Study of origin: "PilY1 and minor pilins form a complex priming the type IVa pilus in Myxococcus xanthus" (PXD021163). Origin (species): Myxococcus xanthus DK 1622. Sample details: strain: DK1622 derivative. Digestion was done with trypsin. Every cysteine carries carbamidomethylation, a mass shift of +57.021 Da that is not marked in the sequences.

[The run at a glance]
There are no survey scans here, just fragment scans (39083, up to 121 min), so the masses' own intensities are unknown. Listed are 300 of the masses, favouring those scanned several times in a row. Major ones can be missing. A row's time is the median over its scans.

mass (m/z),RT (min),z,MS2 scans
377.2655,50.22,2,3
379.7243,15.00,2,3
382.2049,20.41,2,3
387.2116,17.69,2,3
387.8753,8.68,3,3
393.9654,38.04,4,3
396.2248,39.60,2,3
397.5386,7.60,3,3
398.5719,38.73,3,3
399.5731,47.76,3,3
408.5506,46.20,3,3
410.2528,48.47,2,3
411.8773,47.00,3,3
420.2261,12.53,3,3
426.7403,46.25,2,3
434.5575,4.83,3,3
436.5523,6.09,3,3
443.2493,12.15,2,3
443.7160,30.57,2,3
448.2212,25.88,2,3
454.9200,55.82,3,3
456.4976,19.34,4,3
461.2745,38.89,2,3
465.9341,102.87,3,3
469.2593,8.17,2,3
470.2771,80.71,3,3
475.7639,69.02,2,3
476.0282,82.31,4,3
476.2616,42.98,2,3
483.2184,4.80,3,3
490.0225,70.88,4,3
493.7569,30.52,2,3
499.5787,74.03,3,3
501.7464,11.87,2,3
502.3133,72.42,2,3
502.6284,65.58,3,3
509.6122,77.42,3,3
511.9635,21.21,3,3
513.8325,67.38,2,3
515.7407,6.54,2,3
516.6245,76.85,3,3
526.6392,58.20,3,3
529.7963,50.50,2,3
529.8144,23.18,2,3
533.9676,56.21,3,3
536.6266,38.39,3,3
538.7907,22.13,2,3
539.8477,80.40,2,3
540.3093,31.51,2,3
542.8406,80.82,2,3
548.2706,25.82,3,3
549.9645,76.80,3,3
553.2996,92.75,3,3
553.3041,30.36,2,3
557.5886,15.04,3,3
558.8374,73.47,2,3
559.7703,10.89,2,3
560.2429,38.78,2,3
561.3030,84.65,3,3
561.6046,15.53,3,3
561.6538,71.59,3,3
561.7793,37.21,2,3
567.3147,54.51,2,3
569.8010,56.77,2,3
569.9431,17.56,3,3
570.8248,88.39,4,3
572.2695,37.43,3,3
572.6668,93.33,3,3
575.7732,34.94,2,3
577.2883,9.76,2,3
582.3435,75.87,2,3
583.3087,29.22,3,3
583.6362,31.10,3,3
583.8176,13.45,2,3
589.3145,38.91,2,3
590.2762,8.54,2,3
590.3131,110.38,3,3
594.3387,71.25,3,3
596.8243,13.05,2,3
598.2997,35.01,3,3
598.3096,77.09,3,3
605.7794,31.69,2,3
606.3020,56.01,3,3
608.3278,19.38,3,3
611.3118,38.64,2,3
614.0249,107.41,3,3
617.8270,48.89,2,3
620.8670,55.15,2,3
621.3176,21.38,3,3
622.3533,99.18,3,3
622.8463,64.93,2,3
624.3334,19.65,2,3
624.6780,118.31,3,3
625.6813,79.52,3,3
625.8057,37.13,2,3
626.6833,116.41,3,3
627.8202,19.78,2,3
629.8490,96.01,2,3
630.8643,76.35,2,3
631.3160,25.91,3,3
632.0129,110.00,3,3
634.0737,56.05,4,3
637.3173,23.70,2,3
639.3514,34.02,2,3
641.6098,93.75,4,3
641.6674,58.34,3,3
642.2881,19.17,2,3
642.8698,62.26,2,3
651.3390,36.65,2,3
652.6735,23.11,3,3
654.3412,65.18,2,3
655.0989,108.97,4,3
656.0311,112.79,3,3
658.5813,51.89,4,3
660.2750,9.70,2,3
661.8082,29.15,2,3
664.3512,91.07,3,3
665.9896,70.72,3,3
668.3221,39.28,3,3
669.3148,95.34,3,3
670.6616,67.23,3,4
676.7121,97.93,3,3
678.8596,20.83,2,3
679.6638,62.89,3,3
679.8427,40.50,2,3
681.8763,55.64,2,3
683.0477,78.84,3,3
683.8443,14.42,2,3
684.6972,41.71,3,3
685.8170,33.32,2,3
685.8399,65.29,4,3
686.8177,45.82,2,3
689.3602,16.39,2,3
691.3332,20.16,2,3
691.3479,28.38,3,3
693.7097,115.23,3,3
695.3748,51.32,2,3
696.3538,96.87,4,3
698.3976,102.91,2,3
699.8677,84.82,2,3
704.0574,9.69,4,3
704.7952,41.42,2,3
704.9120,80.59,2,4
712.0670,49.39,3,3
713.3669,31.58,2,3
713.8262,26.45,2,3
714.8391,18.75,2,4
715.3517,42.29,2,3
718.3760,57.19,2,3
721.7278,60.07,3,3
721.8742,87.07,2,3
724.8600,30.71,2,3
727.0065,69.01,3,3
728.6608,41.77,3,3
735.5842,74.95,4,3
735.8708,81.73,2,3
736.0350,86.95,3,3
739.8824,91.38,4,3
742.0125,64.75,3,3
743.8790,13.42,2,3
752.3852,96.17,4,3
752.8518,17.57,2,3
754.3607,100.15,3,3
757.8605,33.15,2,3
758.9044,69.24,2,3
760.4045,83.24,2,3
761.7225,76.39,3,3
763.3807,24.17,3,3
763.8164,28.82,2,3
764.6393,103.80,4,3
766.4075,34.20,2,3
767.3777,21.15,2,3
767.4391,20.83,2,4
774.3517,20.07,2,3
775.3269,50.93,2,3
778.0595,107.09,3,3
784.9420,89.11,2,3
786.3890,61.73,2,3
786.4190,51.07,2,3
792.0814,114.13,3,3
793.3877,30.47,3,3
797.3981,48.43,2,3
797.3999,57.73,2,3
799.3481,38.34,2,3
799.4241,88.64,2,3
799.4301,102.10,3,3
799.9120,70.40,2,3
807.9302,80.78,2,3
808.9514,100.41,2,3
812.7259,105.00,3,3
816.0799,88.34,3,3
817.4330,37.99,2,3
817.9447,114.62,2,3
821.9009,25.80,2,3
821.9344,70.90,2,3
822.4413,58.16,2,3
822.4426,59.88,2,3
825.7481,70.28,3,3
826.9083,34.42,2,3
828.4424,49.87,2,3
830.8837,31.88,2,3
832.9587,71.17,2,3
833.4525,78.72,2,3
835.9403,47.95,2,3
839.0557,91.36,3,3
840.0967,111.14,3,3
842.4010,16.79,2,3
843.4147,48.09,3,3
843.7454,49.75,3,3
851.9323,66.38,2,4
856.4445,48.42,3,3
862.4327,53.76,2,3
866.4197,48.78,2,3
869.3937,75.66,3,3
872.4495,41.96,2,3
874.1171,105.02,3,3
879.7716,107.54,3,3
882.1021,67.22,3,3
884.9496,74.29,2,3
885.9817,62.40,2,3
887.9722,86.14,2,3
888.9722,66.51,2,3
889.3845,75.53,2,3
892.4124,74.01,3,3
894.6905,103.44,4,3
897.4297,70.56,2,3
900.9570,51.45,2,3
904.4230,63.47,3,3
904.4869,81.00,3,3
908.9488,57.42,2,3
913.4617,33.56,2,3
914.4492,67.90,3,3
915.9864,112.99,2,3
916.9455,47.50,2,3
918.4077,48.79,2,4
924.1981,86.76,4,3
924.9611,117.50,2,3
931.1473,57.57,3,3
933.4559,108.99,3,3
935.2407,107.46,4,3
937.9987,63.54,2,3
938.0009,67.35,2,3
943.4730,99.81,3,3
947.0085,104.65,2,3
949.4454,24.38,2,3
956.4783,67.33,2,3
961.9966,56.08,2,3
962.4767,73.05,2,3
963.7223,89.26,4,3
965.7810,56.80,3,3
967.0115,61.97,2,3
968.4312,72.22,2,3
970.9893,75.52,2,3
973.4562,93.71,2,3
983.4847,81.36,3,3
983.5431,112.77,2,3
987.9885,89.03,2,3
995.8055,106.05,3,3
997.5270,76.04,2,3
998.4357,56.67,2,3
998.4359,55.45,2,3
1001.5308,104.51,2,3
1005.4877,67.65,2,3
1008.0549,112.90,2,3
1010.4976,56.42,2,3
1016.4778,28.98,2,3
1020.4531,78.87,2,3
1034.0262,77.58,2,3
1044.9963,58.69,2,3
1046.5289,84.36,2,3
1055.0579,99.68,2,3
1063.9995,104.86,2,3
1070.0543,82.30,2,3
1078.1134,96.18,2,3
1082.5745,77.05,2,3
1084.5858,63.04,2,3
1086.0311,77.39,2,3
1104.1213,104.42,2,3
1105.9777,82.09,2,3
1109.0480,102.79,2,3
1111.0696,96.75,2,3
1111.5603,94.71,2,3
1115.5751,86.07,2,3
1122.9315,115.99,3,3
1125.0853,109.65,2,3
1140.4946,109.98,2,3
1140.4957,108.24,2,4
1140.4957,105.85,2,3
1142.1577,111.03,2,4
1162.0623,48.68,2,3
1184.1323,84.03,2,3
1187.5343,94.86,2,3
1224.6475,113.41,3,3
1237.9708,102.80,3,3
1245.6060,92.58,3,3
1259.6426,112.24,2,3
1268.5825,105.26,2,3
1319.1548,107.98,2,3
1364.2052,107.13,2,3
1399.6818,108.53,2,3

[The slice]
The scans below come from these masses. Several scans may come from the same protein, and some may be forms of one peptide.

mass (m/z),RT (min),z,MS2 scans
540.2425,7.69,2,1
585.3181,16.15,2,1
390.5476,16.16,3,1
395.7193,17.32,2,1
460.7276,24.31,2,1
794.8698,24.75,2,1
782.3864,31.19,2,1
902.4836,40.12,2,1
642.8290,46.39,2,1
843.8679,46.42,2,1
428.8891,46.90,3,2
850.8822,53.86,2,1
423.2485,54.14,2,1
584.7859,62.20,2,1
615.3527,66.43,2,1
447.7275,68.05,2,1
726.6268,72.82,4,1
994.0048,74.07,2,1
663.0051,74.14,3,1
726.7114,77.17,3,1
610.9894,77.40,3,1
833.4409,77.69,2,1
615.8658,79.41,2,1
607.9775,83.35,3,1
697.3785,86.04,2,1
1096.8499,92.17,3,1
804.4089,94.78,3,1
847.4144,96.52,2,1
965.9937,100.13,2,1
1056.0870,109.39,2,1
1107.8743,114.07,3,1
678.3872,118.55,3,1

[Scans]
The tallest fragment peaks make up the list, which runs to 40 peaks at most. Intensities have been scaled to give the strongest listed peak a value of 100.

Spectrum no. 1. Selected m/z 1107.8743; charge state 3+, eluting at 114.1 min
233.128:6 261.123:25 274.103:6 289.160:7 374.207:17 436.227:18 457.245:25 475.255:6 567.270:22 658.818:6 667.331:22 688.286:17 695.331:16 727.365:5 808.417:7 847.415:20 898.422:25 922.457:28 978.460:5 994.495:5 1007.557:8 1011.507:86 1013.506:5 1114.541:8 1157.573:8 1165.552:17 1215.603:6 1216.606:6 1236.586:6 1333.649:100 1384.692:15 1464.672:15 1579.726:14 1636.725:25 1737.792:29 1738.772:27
Marked peaks:
  233.128 internal PY-CO
  261.123 internal PY
  274.103 internal TDG
  289.160 y2
  374.207 internal LPY
  436.227 y3
  475.255 internal PYLT
  567.270 y4
  658.818 y11-NH3++
  667.331 y11++
  688.286 b7
  695.331 y5
  808.417 y6
  898.422 b9
  922.457 y7
  994.495 b10-NH3
  1011.507 b10
  1165.552 y9
  1236.586 y10
  1333.649 y11
  1384.692 b13
  1464.672 y12
  1579.726 y13
  1636.725 y14
  1737.792 y15
Leading candidate: KTDGN(deam)GNPILPYLTVTGDMPAGWNLQMFNR
Confidence: 0.75
Next best: KTDGNGN(deam)PILPYLTVTGDMPAGWNLQMFNR - 0.15
The site of the modification is ambiguous.
Protein: Lipoprotein (MXAN_4329, Q1D4C0)

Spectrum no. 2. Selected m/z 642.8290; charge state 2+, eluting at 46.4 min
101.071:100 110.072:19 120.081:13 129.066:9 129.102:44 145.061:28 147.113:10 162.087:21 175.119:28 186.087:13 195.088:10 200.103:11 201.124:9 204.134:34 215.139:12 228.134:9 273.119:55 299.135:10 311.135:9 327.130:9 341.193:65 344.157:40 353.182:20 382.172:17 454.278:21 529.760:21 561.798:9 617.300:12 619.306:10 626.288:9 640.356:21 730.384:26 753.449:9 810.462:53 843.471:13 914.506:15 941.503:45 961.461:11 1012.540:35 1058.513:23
Marked peaks:
  101.071 immonium Q
  110.072 immonium H
  129.102 y1-H2O
  145.061 b2
  147.113 y1
  186.087 internal GQ
  195.088 internal HG
  200.103 internal QA
  204.134 y2
  273.119 b3
  327.130 b4-NH3
  341.193 y3
  344.157 b4
  454.278 y4
  640.356 y5
  810.462 y7
  941.503 y8
  1012.540 y9
Leading candidate: SGQAMGLWLHGK
Confidence: 0.99
Protein: Lipoprotein (MXAN_4329, Q1D4C0)

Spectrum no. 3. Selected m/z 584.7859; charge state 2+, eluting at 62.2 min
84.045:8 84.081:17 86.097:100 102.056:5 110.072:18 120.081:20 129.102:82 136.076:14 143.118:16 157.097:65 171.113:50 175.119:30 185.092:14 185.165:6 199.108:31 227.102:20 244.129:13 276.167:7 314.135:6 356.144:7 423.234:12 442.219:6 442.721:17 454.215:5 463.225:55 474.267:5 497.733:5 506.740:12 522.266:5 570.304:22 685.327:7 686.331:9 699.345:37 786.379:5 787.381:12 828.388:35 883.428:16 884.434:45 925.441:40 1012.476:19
Marked peaks:
  84.045 immonium E-H2O
  102.056 immonium E
  120.081 immonium F
  129.102 a2
  157.097 b2
  175.119 y1
  185.092 internal SP
  199.108 internal PE-CO
  227.102 internal PE
  244.129 b3
  276.167 y2
  314.135 internal SPE
  356.144 internal PEE
  423.234 y3
  454.215 y7-H2O++
  463.225 y7++
  497.733 y8-H2O++
  506.740 y8++
  570.304 y4
  699.345 y5
  828.388 y6
  925.441 y7
  1012.476 y8
Leading candidate: GVSPEEFFTR
Confidence: 0.99
Protein: JmjC domain protein (MXAN_0946, Q1DDR6)
Looks chimeric with: VALPTYAFER (2+, m/z 583.81): b2 171.113, y4 522.266, y5 685.327, y6 786.379, y7 883.428

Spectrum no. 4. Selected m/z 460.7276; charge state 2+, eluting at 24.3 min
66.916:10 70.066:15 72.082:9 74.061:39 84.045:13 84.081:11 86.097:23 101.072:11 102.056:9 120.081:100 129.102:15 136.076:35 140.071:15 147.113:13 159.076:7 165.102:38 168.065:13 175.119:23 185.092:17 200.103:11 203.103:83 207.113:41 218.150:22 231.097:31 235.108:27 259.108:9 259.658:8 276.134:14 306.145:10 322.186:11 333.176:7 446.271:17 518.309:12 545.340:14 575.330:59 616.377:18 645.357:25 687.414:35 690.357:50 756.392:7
Marked peaks:
  70.066 immonium P
  72.082 immonium V
  74.061 a1
  84.045 immonium E-H2O
  102.056 immonium E
  120.081 immonium F
  175.119 y1
  203.103 a2
  231.097 b2
  259.658 y4++
  322.186 y2
  518.309 y4
  575.330 y5
  690.357 y6
Leading candidate: TEDGPVFR
Confidence: 0.99
Protein: DUF4139 domain-containing protein (MXAN_0657, Q1DEJ8)

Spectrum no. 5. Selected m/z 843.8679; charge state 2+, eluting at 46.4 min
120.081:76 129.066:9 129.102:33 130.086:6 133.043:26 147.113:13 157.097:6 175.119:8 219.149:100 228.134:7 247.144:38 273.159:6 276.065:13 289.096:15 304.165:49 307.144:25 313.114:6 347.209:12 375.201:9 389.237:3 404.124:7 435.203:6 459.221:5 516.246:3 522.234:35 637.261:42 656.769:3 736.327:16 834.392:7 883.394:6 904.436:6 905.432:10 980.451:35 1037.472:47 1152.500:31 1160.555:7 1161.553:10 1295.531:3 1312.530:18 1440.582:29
Marked peaks:
  120.081 immonium F
  129.066 internal GA
  129.102 y1-H2O
  130.086 y1-NH3
  133.043 immonium C(cam)
  147.113 y1
  157.097 internal VG
  219.149 a2
  228.134 internal VGA
  247.144 b2
  276.065 internal CD
  289.096 internal QC
  304.165 b3
  307.144 y2
  347.209 a4
  375.201 b4
  404.124 internal GACD
  435.203 y3
  459.221 internal PFVD
  522.234 y4
  637.261 y5
  656.769 y11++
  736.327 y6
  883.394 y7
  980.451 y8
  1037.472 y9
  1152.500 y10
  1312.530 y11
  1440.582 y13
Leading candidate: FVGACDGPFVDSQCK
Confidence: 0.99
Protein: Lipoprotein (MXAN_4329, Q1D4C0)

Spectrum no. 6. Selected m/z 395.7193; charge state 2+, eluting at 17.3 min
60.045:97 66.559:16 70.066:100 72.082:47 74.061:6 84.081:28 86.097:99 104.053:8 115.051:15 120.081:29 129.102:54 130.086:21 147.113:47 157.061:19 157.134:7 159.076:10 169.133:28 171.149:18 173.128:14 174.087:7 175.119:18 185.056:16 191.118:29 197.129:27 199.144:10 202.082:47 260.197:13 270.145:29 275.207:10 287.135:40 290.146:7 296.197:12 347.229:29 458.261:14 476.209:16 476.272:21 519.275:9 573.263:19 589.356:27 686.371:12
Marked peaks:
  60.045 a1
  84.081 immonium K-NH3
  86.097 immonium L/I
  129.102 y1-H2O
  130.086 y1-NH3
  147.113 y1
  174.087 a2
  185.056 b2-NH3
  202.082 b2
  260.197 y2
  347.229 y3
  458.261 y4-H2O
  476.272 y4
  589.356 y5
  686.371 y6-NH3
Leading candidate: SNIESLK
Confidence: 0.99
Protein: DUF4139 domain-containing protein (MXAN_0657, Q1DEJ8)

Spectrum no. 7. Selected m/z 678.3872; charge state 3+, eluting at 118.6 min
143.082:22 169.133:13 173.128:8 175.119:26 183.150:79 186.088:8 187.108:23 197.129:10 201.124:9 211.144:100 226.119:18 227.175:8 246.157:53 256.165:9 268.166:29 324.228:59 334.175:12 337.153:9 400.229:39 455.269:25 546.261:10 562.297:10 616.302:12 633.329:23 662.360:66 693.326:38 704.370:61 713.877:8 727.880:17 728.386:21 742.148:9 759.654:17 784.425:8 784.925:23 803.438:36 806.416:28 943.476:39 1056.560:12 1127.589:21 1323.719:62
Marked peaks:
  143.082 b2
  175.119 y1
  246.157 y2
  256.165 b3
  268.166 internal PVA
  324.228 internal LPL
  455.269 internal PLLM
  546.261 y5
  662.360 y12++
  693.326 y6
  727.880 y13++
  728.386 y13++ iso1
  784.425 y14++
  806.416 y7
  943.476 y8
  1056.560 y9
  1127.589 y10
  1323.719 y12
Leading candidate: AALPLLMPVALHIFGQDAR
Confidence: 0.50
Next best: AALPLIMPVALHIFGQDAR - 0.50
The sequence fits with Ile and with Leu.
Protein: Iron-sulfur cluster-binding protein, Rieske family (MXAN_0981, Q1DDN1)

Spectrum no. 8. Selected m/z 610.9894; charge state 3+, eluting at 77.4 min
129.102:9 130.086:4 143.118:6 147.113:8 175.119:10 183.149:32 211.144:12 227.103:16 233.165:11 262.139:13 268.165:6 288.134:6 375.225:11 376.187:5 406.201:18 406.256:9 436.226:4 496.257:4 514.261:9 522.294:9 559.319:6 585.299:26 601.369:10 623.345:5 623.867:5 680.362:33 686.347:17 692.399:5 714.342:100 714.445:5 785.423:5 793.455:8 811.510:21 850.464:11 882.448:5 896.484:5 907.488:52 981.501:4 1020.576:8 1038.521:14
Marked peaks:
  129.102 y1-H2O
  130.086 y1-NH3
  147.113 y1
  183.149 internal PL-CO
  211.144 internal PL
  227.103 internal EP
  262.139 y2
  268.165 internal PLG
  375.225 y3
  376.187 internal FLD
  406.201 b7++
  496.257 b4-H2O
  514.261 b4
  522.294 y4
  559.319 y11++
  585.299 b5
  623.345 y5
  680.362 y6
  686.347 a6
  714.342 b6
  785.423 b15++
  793.455 y7
  850.464 y8
  907.488 y9
  981.501 b9
  1020.576 y10
  1038.521 b10
Leading candidate: LRDEAEPLGGLGTFLDK
Confidence: 0.99
Protein: Lipoprotein (MXAN_4329, Q1D4C0)

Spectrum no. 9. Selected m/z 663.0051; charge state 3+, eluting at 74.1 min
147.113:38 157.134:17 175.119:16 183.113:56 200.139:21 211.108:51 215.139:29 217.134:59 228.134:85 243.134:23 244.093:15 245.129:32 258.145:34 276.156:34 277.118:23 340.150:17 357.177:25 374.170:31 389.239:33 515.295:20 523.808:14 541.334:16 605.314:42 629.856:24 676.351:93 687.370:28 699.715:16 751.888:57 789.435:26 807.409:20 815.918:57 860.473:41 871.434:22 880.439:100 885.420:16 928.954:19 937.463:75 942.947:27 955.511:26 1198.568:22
Marked peaks:
  147.113 y1
  200.139 a2
  211.108 b2-NH3
  215.139 internal LE-CO
  228.134 b2
  243.134 internal LE
  244.093 internal NE
  258.145 y2-H2O
  276.156 y2
  340.150 b3-NH3
  357.177 b3
  389.239 y3
  605.314 y5
  629.856 y11++
  676.351 y6
  687.370 y12++
  751.888 y13++
  789.435 y7
  807.409 y14-NH3++
  815.918 y14++
  860.473 y8
  871.434 y15-H2O++
  880.439 y15++
  928.954 y16-NH3++
  937.463 y16++
  1198.568 b10
Leading candidate: LNEQEDRLEAIASELEK
Confidence: 0.99
Protein: DUF4139 domain-containing protein (MXAN_0657, Q1DEJ8)

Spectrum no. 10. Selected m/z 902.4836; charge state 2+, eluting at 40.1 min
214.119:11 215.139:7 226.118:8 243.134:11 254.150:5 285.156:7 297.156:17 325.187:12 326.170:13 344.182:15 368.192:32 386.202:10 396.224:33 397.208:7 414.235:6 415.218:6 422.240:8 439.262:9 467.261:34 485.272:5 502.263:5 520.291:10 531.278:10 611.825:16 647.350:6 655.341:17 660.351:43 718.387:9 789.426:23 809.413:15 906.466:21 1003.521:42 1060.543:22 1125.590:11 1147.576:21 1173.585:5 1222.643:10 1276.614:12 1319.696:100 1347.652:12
Marked peaks:
  214.119 b3
  285.156 b4
  368.192 b5-H2O
  386.202 b5
  467.261 b6-H2O
  485.272 b6
  531.278 y5
  611.825 y14++
  655.341 y7-H2O
  660.351 y15++
  1125.590 y13
  1222.643 y14
  1319.696 y15
Leading candidate: AAAATVPPPAAAAAAAPATDK
Confidence: 0.90
Protein: DUF481 domain-containing protein (MXAN_6090, Q1CZE8)

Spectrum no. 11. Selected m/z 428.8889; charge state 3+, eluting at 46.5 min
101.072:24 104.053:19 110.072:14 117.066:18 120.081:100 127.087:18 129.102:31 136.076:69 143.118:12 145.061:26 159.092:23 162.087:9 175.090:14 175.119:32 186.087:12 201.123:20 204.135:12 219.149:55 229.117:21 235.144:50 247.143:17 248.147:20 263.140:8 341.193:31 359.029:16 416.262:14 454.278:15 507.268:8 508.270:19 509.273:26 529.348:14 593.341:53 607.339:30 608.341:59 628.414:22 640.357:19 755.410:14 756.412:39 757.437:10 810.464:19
Same neutral mass as scan 2, in a different charge state and at about the same time. The peaks in common include scan 2's b2, y2, y3, y4, y5 and y7.
Marked peaks:
  101.072 immonium Q
  104.053 immonium M
  110.072 immonium H
  117.066 a2
  129.102 y1-H2O
  145.061 b2
  159.092 immonium W
  204.135 y2
  341.193 y3
  454.278 y4
  640.357 y5
  810.464 y7
Leading candidate: SGQAMGLWLHGK
Confidence: 0.99
Protein: Lipoprotein (MXAN_4329, Q1D4C0)

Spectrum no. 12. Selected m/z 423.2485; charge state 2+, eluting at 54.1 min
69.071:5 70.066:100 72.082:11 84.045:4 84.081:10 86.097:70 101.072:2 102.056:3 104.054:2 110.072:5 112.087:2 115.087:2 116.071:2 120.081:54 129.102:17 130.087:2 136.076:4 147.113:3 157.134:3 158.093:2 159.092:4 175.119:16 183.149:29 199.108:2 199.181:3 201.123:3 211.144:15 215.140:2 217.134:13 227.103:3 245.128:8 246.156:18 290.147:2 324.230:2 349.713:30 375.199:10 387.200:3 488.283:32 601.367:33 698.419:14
Marked peaks:
  70.066 immonium P
  84.045 immonium E-H2O
  86.097 immonium L/I
  102.056 immonium E
  112.087 immonium R-NH3
  120.081 immonium F
  158.093 y1-NH3
  175.119 y1
  183.149 internal PL-CO
  211.144 internal PL
  217.134 a2
  245.128 b2
  246.156 y2
  324.230 internal PLL
  349.713 y6++
  375.199 y3
  488.283 y4
  601.367 y5
  698.419 y6
Leading candidate: FPLLEAR
Confidence: 0.99
Protein: Iron-sulfur cluster-binding protein, Rieske family (MXAN_0981, Q1DDN1)

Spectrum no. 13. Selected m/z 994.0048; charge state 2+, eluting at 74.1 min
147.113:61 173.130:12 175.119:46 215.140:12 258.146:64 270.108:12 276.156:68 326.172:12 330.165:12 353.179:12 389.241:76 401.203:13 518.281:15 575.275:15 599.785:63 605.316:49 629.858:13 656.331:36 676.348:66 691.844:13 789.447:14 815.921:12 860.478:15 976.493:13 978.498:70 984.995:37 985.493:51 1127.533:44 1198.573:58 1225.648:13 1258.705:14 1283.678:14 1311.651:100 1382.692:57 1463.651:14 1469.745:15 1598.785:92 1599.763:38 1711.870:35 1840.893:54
The same neutral mass as scan 9, at another charge and at about the same time. Shared peaks include scan 9's y2, y3, y5, y6, y7, y8, y11++ and y14++.
Marked peaks:
  147.113 y1
  258.146 y2-H2O
  276.156 y2
  330.165 internal SEL
  389.241 y3
  401.203 internal IASE
  518.281 y4
  599.785 b10++
  605.316 y5
  629.858 y11++
  656.331 b11++
  676.348 y6
  691.844 b12++
  789.447 y7
  815.921 y14++
  860.478 y8
  984.995 prec-H2O++
  985.493 prec-NH3++
  1127.533 b9
  1198.573 b10
  1258.705 y11
  1311.651 b11
  1382.692 b12
  1469.745 b13
  1598.785 b14
  1711.870 b15
  1840.893 b16
Leading candidate: LNEQEDRLEAIASELEK
Confidence: 0.99
Protein: DUF4139 domain-containing protein (MXAN_0657, Q1DEJ8)

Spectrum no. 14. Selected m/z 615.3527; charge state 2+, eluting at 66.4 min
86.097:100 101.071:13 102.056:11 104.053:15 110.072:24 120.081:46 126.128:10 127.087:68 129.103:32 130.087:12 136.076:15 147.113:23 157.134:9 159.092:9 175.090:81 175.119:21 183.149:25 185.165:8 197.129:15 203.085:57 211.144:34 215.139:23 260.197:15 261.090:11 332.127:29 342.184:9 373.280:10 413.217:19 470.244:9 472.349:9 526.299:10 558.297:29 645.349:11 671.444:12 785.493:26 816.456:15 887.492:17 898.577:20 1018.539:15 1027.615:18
Marked peaks:
  86.097 immonium L/I
  101.071 immonium Q
  102.056 immonium E
  104.053 immonium M
  129.103 y1-H2O
  130.087 y1-NH3
  147.113 y1
  175.090 a2
  203.085 b2
  260.197 y2
  261.090 internal ME
  332.127 b3
  373.280 y3
  413.217 internal NAQV
  472.349 y4
  671.444 y6
  785.493 y7
  898.577 y8
  1027.615 y9
Leading candidate: AMEINAQVILK
Confidence: 0.99
Protein: Uridylate kinase (pyrH, Q1D1I1)

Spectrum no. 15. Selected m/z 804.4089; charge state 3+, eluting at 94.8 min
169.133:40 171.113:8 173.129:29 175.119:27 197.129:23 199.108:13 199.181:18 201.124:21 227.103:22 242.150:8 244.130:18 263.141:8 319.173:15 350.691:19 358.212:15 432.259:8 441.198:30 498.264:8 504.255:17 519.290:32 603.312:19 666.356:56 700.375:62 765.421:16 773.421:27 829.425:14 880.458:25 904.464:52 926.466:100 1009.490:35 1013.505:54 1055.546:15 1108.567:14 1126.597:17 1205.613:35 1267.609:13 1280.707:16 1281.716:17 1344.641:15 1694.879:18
Marked peaks:
  175.119 y1
  242.150 internal LAG
  350.691 y8++
  498.264 b6
  504.255 y6
  603.312 y7
  700.375 y8
  829.425 y9
  926.466 y10
  1013.505 y11
  1108.567 y12-H2O
  1126.597 y12
  1267.609 b14-H2O
Leading candidate: AGGQLAGLAAGMWTLSPEPVAGSGGR
Confidence: 0.90
Protein: NHL repeat protein (MXAN_6584, Q1CY18)

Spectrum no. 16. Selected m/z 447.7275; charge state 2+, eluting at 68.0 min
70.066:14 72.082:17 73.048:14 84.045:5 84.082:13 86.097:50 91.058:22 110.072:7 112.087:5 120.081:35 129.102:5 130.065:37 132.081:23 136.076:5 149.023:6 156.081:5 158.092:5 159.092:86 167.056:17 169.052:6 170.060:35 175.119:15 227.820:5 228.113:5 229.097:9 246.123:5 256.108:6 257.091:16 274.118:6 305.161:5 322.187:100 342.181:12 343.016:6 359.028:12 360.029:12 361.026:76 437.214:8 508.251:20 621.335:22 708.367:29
Marked peaks:
  86.097 immonium L/I
  112.087 immonium R-NH3
  120.081 immonium F
  158.092 y1-NH3
  159.092 immonium W
  175.119 y1
  246.123 a2
  256.108 b2-H2O
  274.118 b2
  305.161 y2-NH3
  322.187 y2
  437.214 y3
  508.251 y4
  621.335 y5
  708.367 y6
Leading candidate: WSLADFR
Confidence: 0.99
Protein: JmjC domain protein (MXAN_0946, Q1DDR6)

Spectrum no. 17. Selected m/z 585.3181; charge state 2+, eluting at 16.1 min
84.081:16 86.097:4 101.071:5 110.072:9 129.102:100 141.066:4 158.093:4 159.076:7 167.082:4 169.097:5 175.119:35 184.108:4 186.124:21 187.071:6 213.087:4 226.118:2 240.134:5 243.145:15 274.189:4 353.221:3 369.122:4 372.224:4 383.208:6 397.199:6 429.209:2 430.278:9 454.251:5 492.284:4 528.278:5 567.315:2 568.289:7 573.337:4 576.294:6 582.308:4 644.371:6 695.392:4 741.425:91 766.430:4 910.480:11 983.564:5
Marked peaks:
  84.081 immonium K-NH3
  86.097 immonium L/I
  158.093 y1-NH3
  159.076 a2
  175.119 y1
  187.071 b2
  240.134 internal PAA
  243.145 internal GGK
  353.221 internal PAAL
  429.209 b5
  492.284 y10++
  567.315 internal PAALVD
  573.337 y5
  644.371 y6
  741.425 y7
  983.564 y10
Leading candidate: GEGGKPAALVDR
Confidence: 0.90
Protein: Iron-sulfur cluster-binding protein, Rieske family (MXAN_0981, Q1DDN1)

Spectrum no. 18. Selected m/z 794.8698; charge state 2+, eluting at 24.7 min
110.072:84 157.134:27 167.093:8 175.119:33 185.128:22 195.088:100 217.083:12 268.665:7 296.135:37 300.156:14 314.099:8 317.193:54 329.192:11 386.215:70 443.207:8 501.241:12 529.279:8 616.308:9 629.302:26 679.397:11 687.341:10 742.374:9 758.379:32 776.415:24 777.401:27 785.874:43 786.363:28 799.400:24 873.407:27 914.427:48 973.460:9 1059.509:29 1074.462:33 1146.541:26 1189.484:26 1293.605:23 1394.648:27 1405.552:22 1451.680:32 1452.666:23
Marked peaks:
  110.072 immonium H
  167.093 a2
  175.119 y1
  195.088 b2
  296.135 b3
  317.193 y3
  443.207 b4
  529.279 y5
  616.308 y6
  687.341 y7
  758.379 y8
  785.874 prec-H2O++
  786.363 prec-NH3++
  873.407 y9
  1059.509 y11
  1146.541 y12
  1293.605 y13
  1394.648 y14
  1451.680 y15
Leading candidate: HGTFSSVDAASPDAAR
Confidence: 0.99
Protein: JmjC domain protein (MXAN_0946, Q1DDR6)
Looks chimeric with: LADTDCDGLQDGPGR (2+, m/z 795.35): b2 185.128, b3 300.156, y3 329.192, y4 386.215, y5 501.241, y6 629.302, y10 1074.462, y11 1189.484

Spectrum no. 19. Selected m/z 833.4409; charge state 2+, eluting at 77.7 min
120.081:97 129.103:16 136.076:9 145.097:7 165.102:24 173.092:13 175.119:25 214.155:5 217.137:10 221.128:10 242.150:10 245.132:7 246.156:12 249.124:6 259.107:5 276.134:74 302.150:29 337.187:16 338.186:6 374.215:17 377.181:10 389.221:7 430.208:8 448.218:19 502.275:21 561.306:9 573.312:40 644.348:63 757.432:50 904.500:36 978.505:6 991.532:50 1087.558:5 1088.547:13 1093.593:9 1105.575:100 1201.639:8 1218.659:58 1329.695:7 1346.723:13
Marked peaks:
  120.081 immonium F
  145.097 a2
  173.092 b2
  175.119 y1
  214.155 internal QL-CO
  221.128 internal TF-CO
  242.150 internal QL
  246.156 y2
  249.124 internal TF
  276.134 internal FQ
  302.150 b3-H2O
  374.215 y3
  377.181 internal TFQ
  389.221 internal FQL
  430.208 b4-H2O
  448.218 b4
  502.275 y4
  561.306 b5
  573.312 y5
  644.348 y6
  757.432 y7
  904.500 y8
  991.532 y9
  1087.558 y10-H2O
  1088.547 y10-NH3
  1105.575 y10
  1201.639 y11-NH3
  1218.659 y11
  1329.695 y12-NH3
  1346.723 y12
Leading candidate: ATFQLNSFLAAQQAR
Confidence: 0.99
Protein: Geranylgeranyl diphosphate synthase (crtE, Q1D3G3)

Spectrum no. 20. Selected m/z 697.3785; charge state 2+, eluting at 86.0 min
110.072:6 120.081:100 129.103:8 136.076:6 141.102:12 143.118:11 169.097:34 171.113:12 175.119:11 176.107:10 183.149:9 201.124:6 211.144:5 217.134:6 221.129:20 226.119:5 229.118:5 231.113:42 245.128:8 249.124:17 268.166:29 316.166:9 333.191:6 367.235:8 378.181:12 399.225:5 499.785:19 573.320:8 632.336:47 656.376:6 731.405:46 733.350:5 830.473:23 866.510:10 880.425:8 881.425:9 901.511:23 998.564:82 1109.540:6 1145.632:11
Marked peaks:
  120.081 immonium F
  141.102 internal PA-CO
  143.118 internal AV-CO
  169.097 internal PA
  171.113 internal AV
  175.119 y1
  217.134 internal FP-CO
  221.129 a2
  231.113 b2-H2O
  245.128 internal FP
  249.124 b2
  268.166 internal PAV
  316.166 y3-NH3
  333.191 y3
  367.235 internal PAVV
  378.181 b3-H2O
  399.225 internal VGLE
  499.785 y10++
  573.320 y11++
  632.336 y6
  731.405 y7
  830.473 y8
  901.511 y9
  998.564 y10
  1145.632 y11
Leading candidate: FTFPAVVGLEASR
Confidence: 0.99
Protein: Geranylgeranyl diphosphate synthase (crtE, Q1D3G3)

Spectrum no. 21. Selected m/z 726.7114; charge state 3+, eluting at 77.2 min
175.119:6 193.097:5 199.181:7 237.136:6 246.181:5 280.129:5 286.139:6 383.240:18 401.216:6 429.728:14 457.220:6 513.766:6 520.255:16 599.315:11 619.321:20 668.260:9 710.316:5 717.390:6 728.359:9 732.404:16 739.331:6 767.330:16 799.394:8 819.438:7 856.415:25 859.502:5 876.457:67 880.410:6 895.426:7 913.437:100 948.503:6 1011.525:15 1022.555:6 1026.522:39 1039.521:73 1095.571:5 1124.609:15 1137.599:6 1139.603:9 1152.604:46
Marked peaks:
  237.136 internal HV
  246.181 y2
  383.240 y3
  401.216 b7-H2O++
  429.728 b8-H2O++
  457.220 y9++
  513.766 y10++
  520.255 b4
  599.315 y5
  619.321 b5
  728.359 y6
  732.404 b6
  799.394 y7
  819.438 b7
  856.415 y8
  876.457 b8
  895.426 y9-H2O
  913.437 y9
  1011.525 a9
  1026.522 y10
  1039.521 b9
  1124.609 a10
  1139.603 y11
  1152.604 b10
Leading candidate: RFTDVISGYLLGGAETDHVK
Confidence: 0.99
Protein: DUF481 domain-containing protein (MXAN_6090, Q1CZE8)

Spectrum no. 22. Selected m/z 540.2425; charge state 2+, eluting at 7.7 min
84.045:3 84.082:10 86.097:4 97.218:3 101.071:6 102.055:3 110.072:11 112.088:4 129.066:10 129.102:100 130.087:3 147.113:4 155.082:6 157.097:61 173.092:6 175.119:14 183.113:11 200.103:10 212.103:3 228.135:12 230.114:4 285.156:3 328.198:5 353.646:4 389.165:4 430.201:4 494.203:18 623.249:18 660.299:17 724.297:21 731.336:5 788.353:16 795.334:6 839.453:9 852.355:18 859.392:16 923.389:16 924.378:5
Marked peaks:
  84.045 immonium E-H2O
  101.071 internal AG-CO
  102.055 immonium E
  112.088 immonium R-NH3
  129.066 internal AG
  129.102 a2
  155.082 internal AT-H2O
  157.097 b2
  173.092 internal AT
  175.119 y1
  200.103 internal AGA
  212.103 internal GAT-H2O
  228.135 b3
  230.114 internal GAT
  285.156 b4
  353.646 y6-H2O++
  389.165 y7-H2O++
  494.203 y4
  623.249 y5
  660.299 y6-CH4SO
  724.297 y6
  731.336 y7-CH4SO
  788.353 y8-CH4SO
  795.334 y7
  852.355 y8
  859.392 y9-CH4SO
  923.389 y9
Leading candidate: GVAGATEGM(ox)DR
Confidence: 0.99
Protein: Uridylate kinase (pyrH, Q1D1I1)

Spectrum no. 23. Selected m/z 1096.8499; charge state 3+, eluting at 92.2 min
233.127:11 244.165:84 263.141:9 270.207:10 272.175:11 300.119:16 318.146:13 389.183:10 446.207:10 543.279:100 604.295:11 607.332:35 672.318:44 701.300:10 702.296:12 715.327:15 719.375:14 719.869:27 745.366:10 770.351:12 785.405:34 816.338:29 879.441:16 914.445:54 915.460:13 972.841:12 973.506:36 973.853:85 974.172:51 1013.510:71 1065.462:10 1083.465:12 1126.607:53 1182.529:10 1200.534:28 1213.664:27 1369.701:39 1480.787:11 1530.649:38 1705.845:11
Marked peaks: no assignments
Leading candidate: not identified

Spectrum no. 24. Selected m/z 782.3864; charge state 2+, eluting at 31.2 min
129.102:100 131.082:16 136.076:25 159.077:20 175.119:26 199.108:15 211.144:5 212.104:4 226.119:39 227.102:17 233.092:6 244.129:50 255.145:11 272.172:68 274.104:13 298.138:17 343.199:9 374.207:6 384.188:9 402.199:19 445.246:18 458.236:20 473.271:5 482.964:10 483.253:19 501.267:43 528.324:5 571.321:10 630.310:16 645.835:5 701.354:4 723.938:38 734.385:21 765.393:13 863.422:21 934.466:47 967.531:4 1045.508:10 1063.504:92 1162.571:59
Marked peaks:
  131.082 a2
  136.076 immonium Y
  159.077 b2
  175.119 y1
  199.108 internal EP-CO
  227.102 internal EP
  244.129 internal DK
  255.145 y2-NH3
  272.172 y2
  274.104 b3
  343.199 internal DKV
  374.207 a4
  384.188 b4-H2O
  402.199 b4
  458.236 y4
  473.271 a5
  483.253 b5-H2O
  501.267 b5
  571.321 y5
  630.310 b6
  645.835 y11++
  701.354 b7
  734.385 y6
  863.422 y7
  934.466 y8
  1063.504 y9
  1162.571 y10
Leading candidate: SADKVEAEYIGEPR
Confidence: 0.99
Protein: Iron-sulfur cluster-binding protein, Rieske family (MXAN_0981, Q1DDN1)

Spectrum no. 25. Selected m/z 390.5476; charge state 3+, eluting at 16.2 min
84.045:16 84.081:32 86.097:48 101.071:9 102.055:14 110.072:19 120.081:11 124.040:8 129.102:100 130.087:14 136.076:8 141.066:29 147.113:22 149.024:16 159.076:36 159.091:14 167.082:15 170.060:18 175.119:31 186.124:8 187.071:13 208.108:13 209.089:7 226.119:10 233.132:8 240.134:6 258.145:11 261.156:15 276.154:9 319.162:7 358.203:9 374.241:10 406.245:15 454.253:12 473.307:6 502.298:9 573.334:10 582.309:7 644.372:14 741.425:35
The same neutral mass as scan 17, at another charge and at about the same time. Shared peaks include scan 17's b2, y1, y5, y6 and y7.
Marked peaks:
  84.045 immonium E-H2O
  84.081 immonium K-NH3
  86.097 immonium L/I
  102.055 immonium E
  159.076 a2
  175.119 y1
  187.071 b2
  240.134 internal PAA
  502.298 y4
  573.334 y5
  644.372 y6
  741.425 y7
Leading candidate: GEGGKPAALVDR
Confidence: 0.99
Protein: Iron-sulfur cluster-binding protein, Rieske family (MXAN_0981, Q1DDN1)

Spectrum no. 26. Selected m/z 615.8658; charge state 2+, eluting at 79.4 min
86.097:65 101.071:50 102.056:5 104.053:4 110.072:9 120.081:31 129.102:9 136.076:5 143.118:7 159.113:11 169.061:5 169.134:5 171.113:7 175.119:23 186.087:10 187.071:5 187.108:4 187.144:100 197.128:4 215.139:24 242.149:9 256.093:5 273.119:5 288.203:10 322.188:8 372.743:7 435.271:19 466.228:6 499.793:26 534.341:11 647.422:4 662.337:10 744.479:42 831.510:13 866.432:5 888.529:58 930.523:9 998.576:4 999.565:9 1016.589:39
Marked peaks:
  86.097 immonium L/I
  101.071 immonium Q
  120.081 immonium F
  175.119 y1
  186.087 internal QG
  187.144 a2
  197.128 b2-H2O
  215.139 b2
  242.149 internal LQ
  273.119 internal QGS
  322.188 y2
  372.743 y6++
  435.271 y3
  499.793 y9-H2O++
  534.341 y4
  647.422 y5
  744.479 y6
  831.510 y7
  888.529 y8
  998.576 y9-H2O
  999.565 y9-NH3
  1016.589 y9
Leading candidate: TLQGSPLVLFR
Confidence: 0.99
Protein: Iron-sulfur cluster-binding protein, Rieske family (MXAN_0981, Q1DDN1)

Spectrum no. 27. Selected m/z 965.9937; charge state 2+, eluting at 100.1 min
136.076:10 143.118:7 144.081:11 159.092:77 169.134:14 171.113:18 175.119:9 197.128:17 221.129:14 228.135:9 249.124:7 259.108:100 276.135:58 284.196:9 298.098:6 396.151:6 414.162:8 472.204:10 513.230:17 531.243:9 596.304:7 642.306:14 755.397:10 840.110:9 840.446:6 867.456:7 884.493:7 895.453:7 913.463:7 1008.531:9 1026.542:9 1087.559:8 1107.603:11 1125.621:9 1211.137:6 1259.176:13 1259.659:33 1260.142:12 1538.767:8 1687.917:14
Marked peaks:
  143.118 a2
  159.092 immonium W
  171.113 b2
  276.135 y2
  284.196 b3
  642.306 b7
  755.397 b8
  895.453 b10-H2O
  913.463 b10
  1008.531 b11-H2O
  1026.542 b11
  1107.603 b12-H2O
  1125.621 b12
  1538.767 b17-H2O
Leading candidate: AVLGEGDIGTLVGGSETVWA
Confidence: 0.90
Protein: Uridylate kinase (pyrH, Q1D1I1)

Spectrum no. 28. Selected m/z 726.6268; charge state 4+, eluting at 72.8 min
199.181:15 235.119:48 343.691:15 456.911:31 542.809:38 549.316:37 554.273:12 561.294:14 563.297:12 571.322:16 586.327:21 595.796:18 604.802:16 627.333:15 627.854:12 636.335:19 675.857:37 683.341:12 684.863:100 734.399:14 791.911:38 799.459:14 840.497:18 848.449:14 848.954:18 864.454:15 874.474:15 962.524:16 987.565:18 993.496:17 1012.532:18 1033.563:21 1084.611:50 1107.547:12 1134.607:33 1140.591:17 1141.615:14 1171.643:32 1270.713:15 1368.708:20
Marked peaks:
  235.119 internal PH
  343.691 y6++
  456.911 y12+++
  549.316 y5
  554.273 b11++
  563.297 b6
  595.796 b12-H2O++
  604.802 b12++
  627.333 y11-H2O++
  636.335 y11++
  675.857 y12-H2O++
  684.863 y12++
  734.399 y13++
  791.911 y14++
  799.459 y7
  848.449 y15++
  848.954 y15++ iso1
  864.454 b9
  962.524 y8
  993.496 b10
  1033.563 y9
  1107.547 b11
  1134.607 y10
  1368.708 y12
Leading candidate: APGSLHSTLENTLDVPHTAYLHGGLFR
Confidence: 0.99
Protein: Iron-sulfur cluster-binding protein, Rieske family (MXAN_0981, Q1DDN1)

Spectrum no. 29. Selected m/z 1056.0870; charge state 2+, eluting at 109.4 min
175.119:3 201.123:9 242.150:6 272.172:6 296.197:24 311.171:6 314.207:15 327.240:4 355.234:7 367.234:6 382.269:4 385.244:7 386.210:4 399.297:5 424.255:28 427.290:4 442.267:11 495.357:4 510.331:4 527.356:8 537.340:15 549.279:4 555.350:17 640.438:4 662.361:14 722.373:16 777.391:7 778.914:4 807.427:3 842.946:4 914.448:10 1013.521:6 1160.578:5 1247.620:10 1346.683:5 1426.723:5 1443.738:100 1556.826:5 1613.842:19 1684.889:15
Marked peaks:
  175.119 y1
  201.123 b2
  242.150 internal IAG
  272.172 y2
  296.197 b3-H2O
  314.207 b3
  355.234 internal LIAG
  367.234 internal GLPV
  385.244 internal SLIA
  386.210 y3
  399.297 a4
  427.290 b4
  527.356 a6
  537.340 b6-H2O
  549.279 y4
  555.350 b6
  662.361 y5
  722.373 y12++
  777.391 y6
  778.914 y13++
  807.427 y14++
  842.946 y15++
  914.448 y7
  1013.521 y8
  1160.578 y9
  1247.620 y10
  1346.683 y11
  1426.723 y12-NH3
  1443.738 y12
  1556.826 y13
  1613.842 y14
  1684.889 y15
Leading candidate: LSLIAGLPVSFVHDLYNPR
Confidence: 0.99
Protein: DUF4139 domain-containing protein (MXAN_0657, Q1DEJ8)

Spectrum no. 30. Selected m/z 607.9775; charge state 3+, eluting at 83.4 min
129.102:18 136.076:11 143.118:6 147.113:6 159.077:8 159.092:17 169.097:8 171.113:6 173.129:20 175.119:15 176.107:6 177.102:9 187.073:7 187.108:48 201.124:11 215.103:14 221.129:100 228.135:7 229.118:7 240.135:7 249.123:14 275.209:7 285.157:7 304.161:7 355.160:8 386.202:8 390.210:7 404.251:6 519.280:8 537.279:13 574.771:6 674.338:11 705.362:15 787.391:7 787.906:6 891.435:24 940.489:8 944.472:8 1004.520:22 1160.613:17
Marked peaks:
  129.102 y1-H2O
  143.118 internal GL-CO
  147.113 y1
  159.077 internal GE-CO
  159.092 immonium W
  171.113 internal GL
  187.073 internal GE
  221.129 a2
  228.135 internal GGL
  249.123 b2
  275.209 y2
  285.157 internal GGLG
  404.251 y3
  519.280 y4
  705.362 y5
  891.435 y6
  1004.520 y7
  1160.613 y9
Leading candidate: TFGEGGLGVLWWDEKK
Confidence: 0.99
Protein: DUF481 domain-containing protein (MXAN_6090, Q1CZE8)
Looks chimeric with: DVASVPFAHAHGLAMDELNLGNVHFGTGR (5+, m/z 607.30): y1 175.119, b2 215.103, y4 390.210, y5 537.279, y6 674.338, y9 944.472

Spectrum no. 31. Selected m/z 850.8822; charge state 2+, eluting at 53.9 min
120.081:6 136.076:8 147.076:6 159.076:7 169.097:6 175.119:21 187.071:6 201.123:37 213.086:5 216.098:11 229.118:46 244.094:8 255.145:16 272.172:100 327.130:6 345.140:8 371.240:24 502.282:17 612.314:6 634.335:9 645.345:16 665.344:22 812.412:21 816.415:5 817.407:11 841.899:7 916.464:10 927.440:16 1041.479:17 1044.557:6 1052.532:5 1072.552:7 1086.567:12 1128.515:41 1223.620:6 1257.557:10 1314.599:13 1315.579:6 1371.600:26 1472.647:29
Marked peaks:
  120.081 immonium F
  136.076 immonium Y
  159.076 internal TG
  175.119 y1
  187.071 internal GE
  201.123 a2
  216.098 internal TGG
  229.118 b2
  244.094 internal GGE
  255.145 y2-NH3
  272.172 y2
  345.140 internal ETGG
  371.240 y3
  502.282 y4
  665.344 y5
  812.412 y6
  927.440 y7
  1041.479 y8
  1128.515 y9
  1257.557 y10
  1371.600 y12
  1472.647 y13
Leading candidate: VETGGESNDFYMVPR
Confidence: 0.99
Protein: JmjC domain protein (MXAN_0946, Q1DDR6)

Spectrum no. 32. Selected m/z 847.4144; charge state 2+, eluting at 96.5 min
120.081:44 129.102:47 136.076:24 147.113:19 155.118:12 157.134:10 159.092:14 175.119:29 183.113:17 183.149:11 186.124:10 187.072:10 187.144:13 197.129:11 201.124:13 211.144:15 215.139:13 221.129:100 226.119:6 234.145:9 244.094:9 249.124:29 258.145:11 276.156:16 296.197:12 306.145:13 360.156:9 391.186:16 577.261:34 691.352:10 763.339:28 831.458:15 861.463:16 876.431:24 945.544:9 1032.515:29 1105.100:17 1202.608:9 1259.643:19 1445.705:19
Against scan 30, this peptide measures about 128.10 Da lighter. Shared peaks include scan 30's b2 and y1. Moved by the same mass: scan 30's y3 to 276.156 (y2 here), y4 to 391.186 (y3 here), y5 to 577.261 (y4 here), y6 to 763.339 (y5 here), y7 to 876.431 (y6 here).
Marked peaks:
  120.081 immonium F
  129.102 y1-H2O
  147.113 y1
  159.092 immonium W
  187.072 internal GE
  221.129 a2
  244.094 internal GEG
  249.124 b2
  258.145 y2-H2O
  276.156 y2
  306.145 b3
  391.186 y3
  577.261 y4
  763.339 y5
  876.431 y6
  1032.515 y8
  1259.643 y11
  1445.705 y13
Leading candidate: TFGEGGLGVLWWDEK
Confidence: 0.99
Protein: DUF481 domain-containing protein (MXAN_6090, Q1CZE8)

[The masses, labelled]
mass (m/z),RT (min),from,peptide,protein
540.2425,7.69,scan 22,GVAGATEGM(ox)DR,pyrH
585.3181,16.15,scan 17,GEGGKPAALVDR,"Iron-sulfur cluster-binding protein, Rieske family (Q1DDN1)"
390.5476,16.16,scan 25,GEGGKPAALVDR,"Iron-sulfur cluster-binding protein, Rieske family (Q1DDN1)"
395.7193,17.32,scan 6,SNIESLK,DUF4139 domain-containing protein (Q1DEJ8)
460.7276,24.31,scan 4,TEDGPVFR,DUF4139 domain-containing protein (Q1DEJ8)
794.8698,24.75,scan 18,HGTFSSVDAASPDAAR,JmjC domain protein (Q1DDR6)
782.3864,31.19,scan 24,SADKVEAEYIGEPR,"Iron-sulfur cluster-binding protein, Rieske family (Q1DDN1)"
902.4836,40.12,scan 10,AAAATVPPPAAAAAAAPATDK,DUF481 domain-containing protein (Q1CZE8)
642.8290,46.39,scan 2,SGQAMGLWLHGK,Lipoprotein (Q1D4C0)
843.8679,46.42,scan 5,FVGACDGPFVDSQCK,Lipoprotein (Q1D4C0)
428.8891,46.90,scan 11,SGQAMGLWLHGK,Lipoprotein (Q1D4C0)
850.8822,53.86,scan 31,VETGGESNDFYMVPR,JmjC domain protein (Q1DDR6)
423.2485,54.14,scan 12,FPLLEAR,"Iron-sulfur cluster-binding protein, Rieske family (Q1DDN1)"
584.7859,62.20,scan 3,GVSPEEFFTR,JmjC domain protein (Q1DDR6)
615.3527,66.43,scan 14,AMEINAQVILK,pyrH
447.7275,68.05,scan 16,WSLADFR,JmjC domain protein (Q1DDR6)
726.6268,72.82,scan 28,APGSLHSTLENTLDVPHTAYLHGGLFR,"Iron-sulfur cluster-binding protein, Rieske family (Q1DDN1)"
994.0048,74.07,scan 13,LNEQEDRLEAIASELEK,DUF4139 domain-containing protein (Q1DEJ8)
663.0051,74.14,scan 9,LNEQEDRLEAIASELEK,DUF4139 domain-containing protein (Q1DEJ8)
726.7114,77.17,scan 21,RFTDVISGYLLGGAETDHVK,DUF481 domain-containing protein (Q1CZE8)
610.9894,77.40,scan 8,LRDEAEPLGGLGTFLDK,Lipoprotein (Q1D4C0)
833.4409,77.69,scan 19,ATFQLNSFLAAQQAR,crtE
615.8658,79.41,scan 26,TLQGSPLVLFR,"Iron-sulfur cluster-binding protein, Rieske family (Q1DDN1)"
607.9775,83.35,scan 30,TFGEGGLGVLWWDEKK,DUF481 domain-containing protein (Q1CZE8)
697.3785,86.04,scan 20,FTFPAVVGLEASR,crtE
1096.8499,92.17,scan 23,unassigned,-
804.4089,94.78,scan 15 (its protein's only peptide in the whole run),AGGQLAGLAAGMWTLSPEPVAGSGGR,NHL repeat protein (Q1CY18) (rests on one peptide)
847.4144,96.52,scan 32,TFGEGGLGVLWWDEK,DUF481 domain-containing protein (Q1CZE8)
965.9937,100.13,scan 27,AVLGEGDIGTLVGGSETVWA,pyrH
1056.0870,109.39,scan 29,LSLIAGLPVSFVHDLYNPR,DUF4139 domain-containing protein (Q1DEJ8)
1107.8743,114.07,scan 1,KTDGN(deam)GNPILPYLTVTGDMPAGWNLQMFNR (site uncertain),Lipoprotein (Q1D4C0)
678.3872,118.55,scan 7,AALPLLMPVALHIFGQDAR (I or L uncertain),"Iron-sulfur cluster-binding protein, Rieske family (Q1DDN1)"

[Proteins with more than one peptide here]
- Scans 1, 2, 5, 8 and 11: 4 peptides of Lipoprotein (MXAN_4329, Q1D4C0). These scans cover residues 28-59, 120-149 and 195-206 of its 211 residues.
- Scans 3, 16, 18 and 31: 4 peptides of JmjC domain protein (MXAN_0946, Q1DDR6). These scans cover residues 93-102, 125-131, 171-185 and 263-278 of its 335 residues.
- Scans 4, 6, 9, 13 and 29: 4 peptides of DUF4139 domain-containing protein (MXAN_0657, Q1DEJ8). These scans cover residues 250-268, 464-471, 618-624 and 640-656 of its 681 residues.
- Scans 7, 12, 17, 24, 25, 26 and 28: 6 peptides of Iron-sulfur cluster-binding protein, Rieske family (MXAN_0981, Q1DDN1). These scans cover residues 43-65, 144-150, 161-187, 202-215 and 288-306 of its 363 residues.
- Scans 10, 21, 30 and 32: 4 peptides of DUF481 domain-containing protein (MXAN_6090, Q1CZE8). These scans cover residues 71-91, 170-189 and 195-210 of its 330 residues.
- Scans 14, 22 and 27: 3 peptides of Uridylate kinase (pyrH, Q1D1I1). These scans cover residues 65-75, 155-165 and 231-250 of its 250 residues.
- Scans 19 and 20: 2 peptides of Geranylgeranyl diphosphate synthase (crtE, Q1D3G3). These scans cover residues 2-16 and 249-261 of its 297 residues.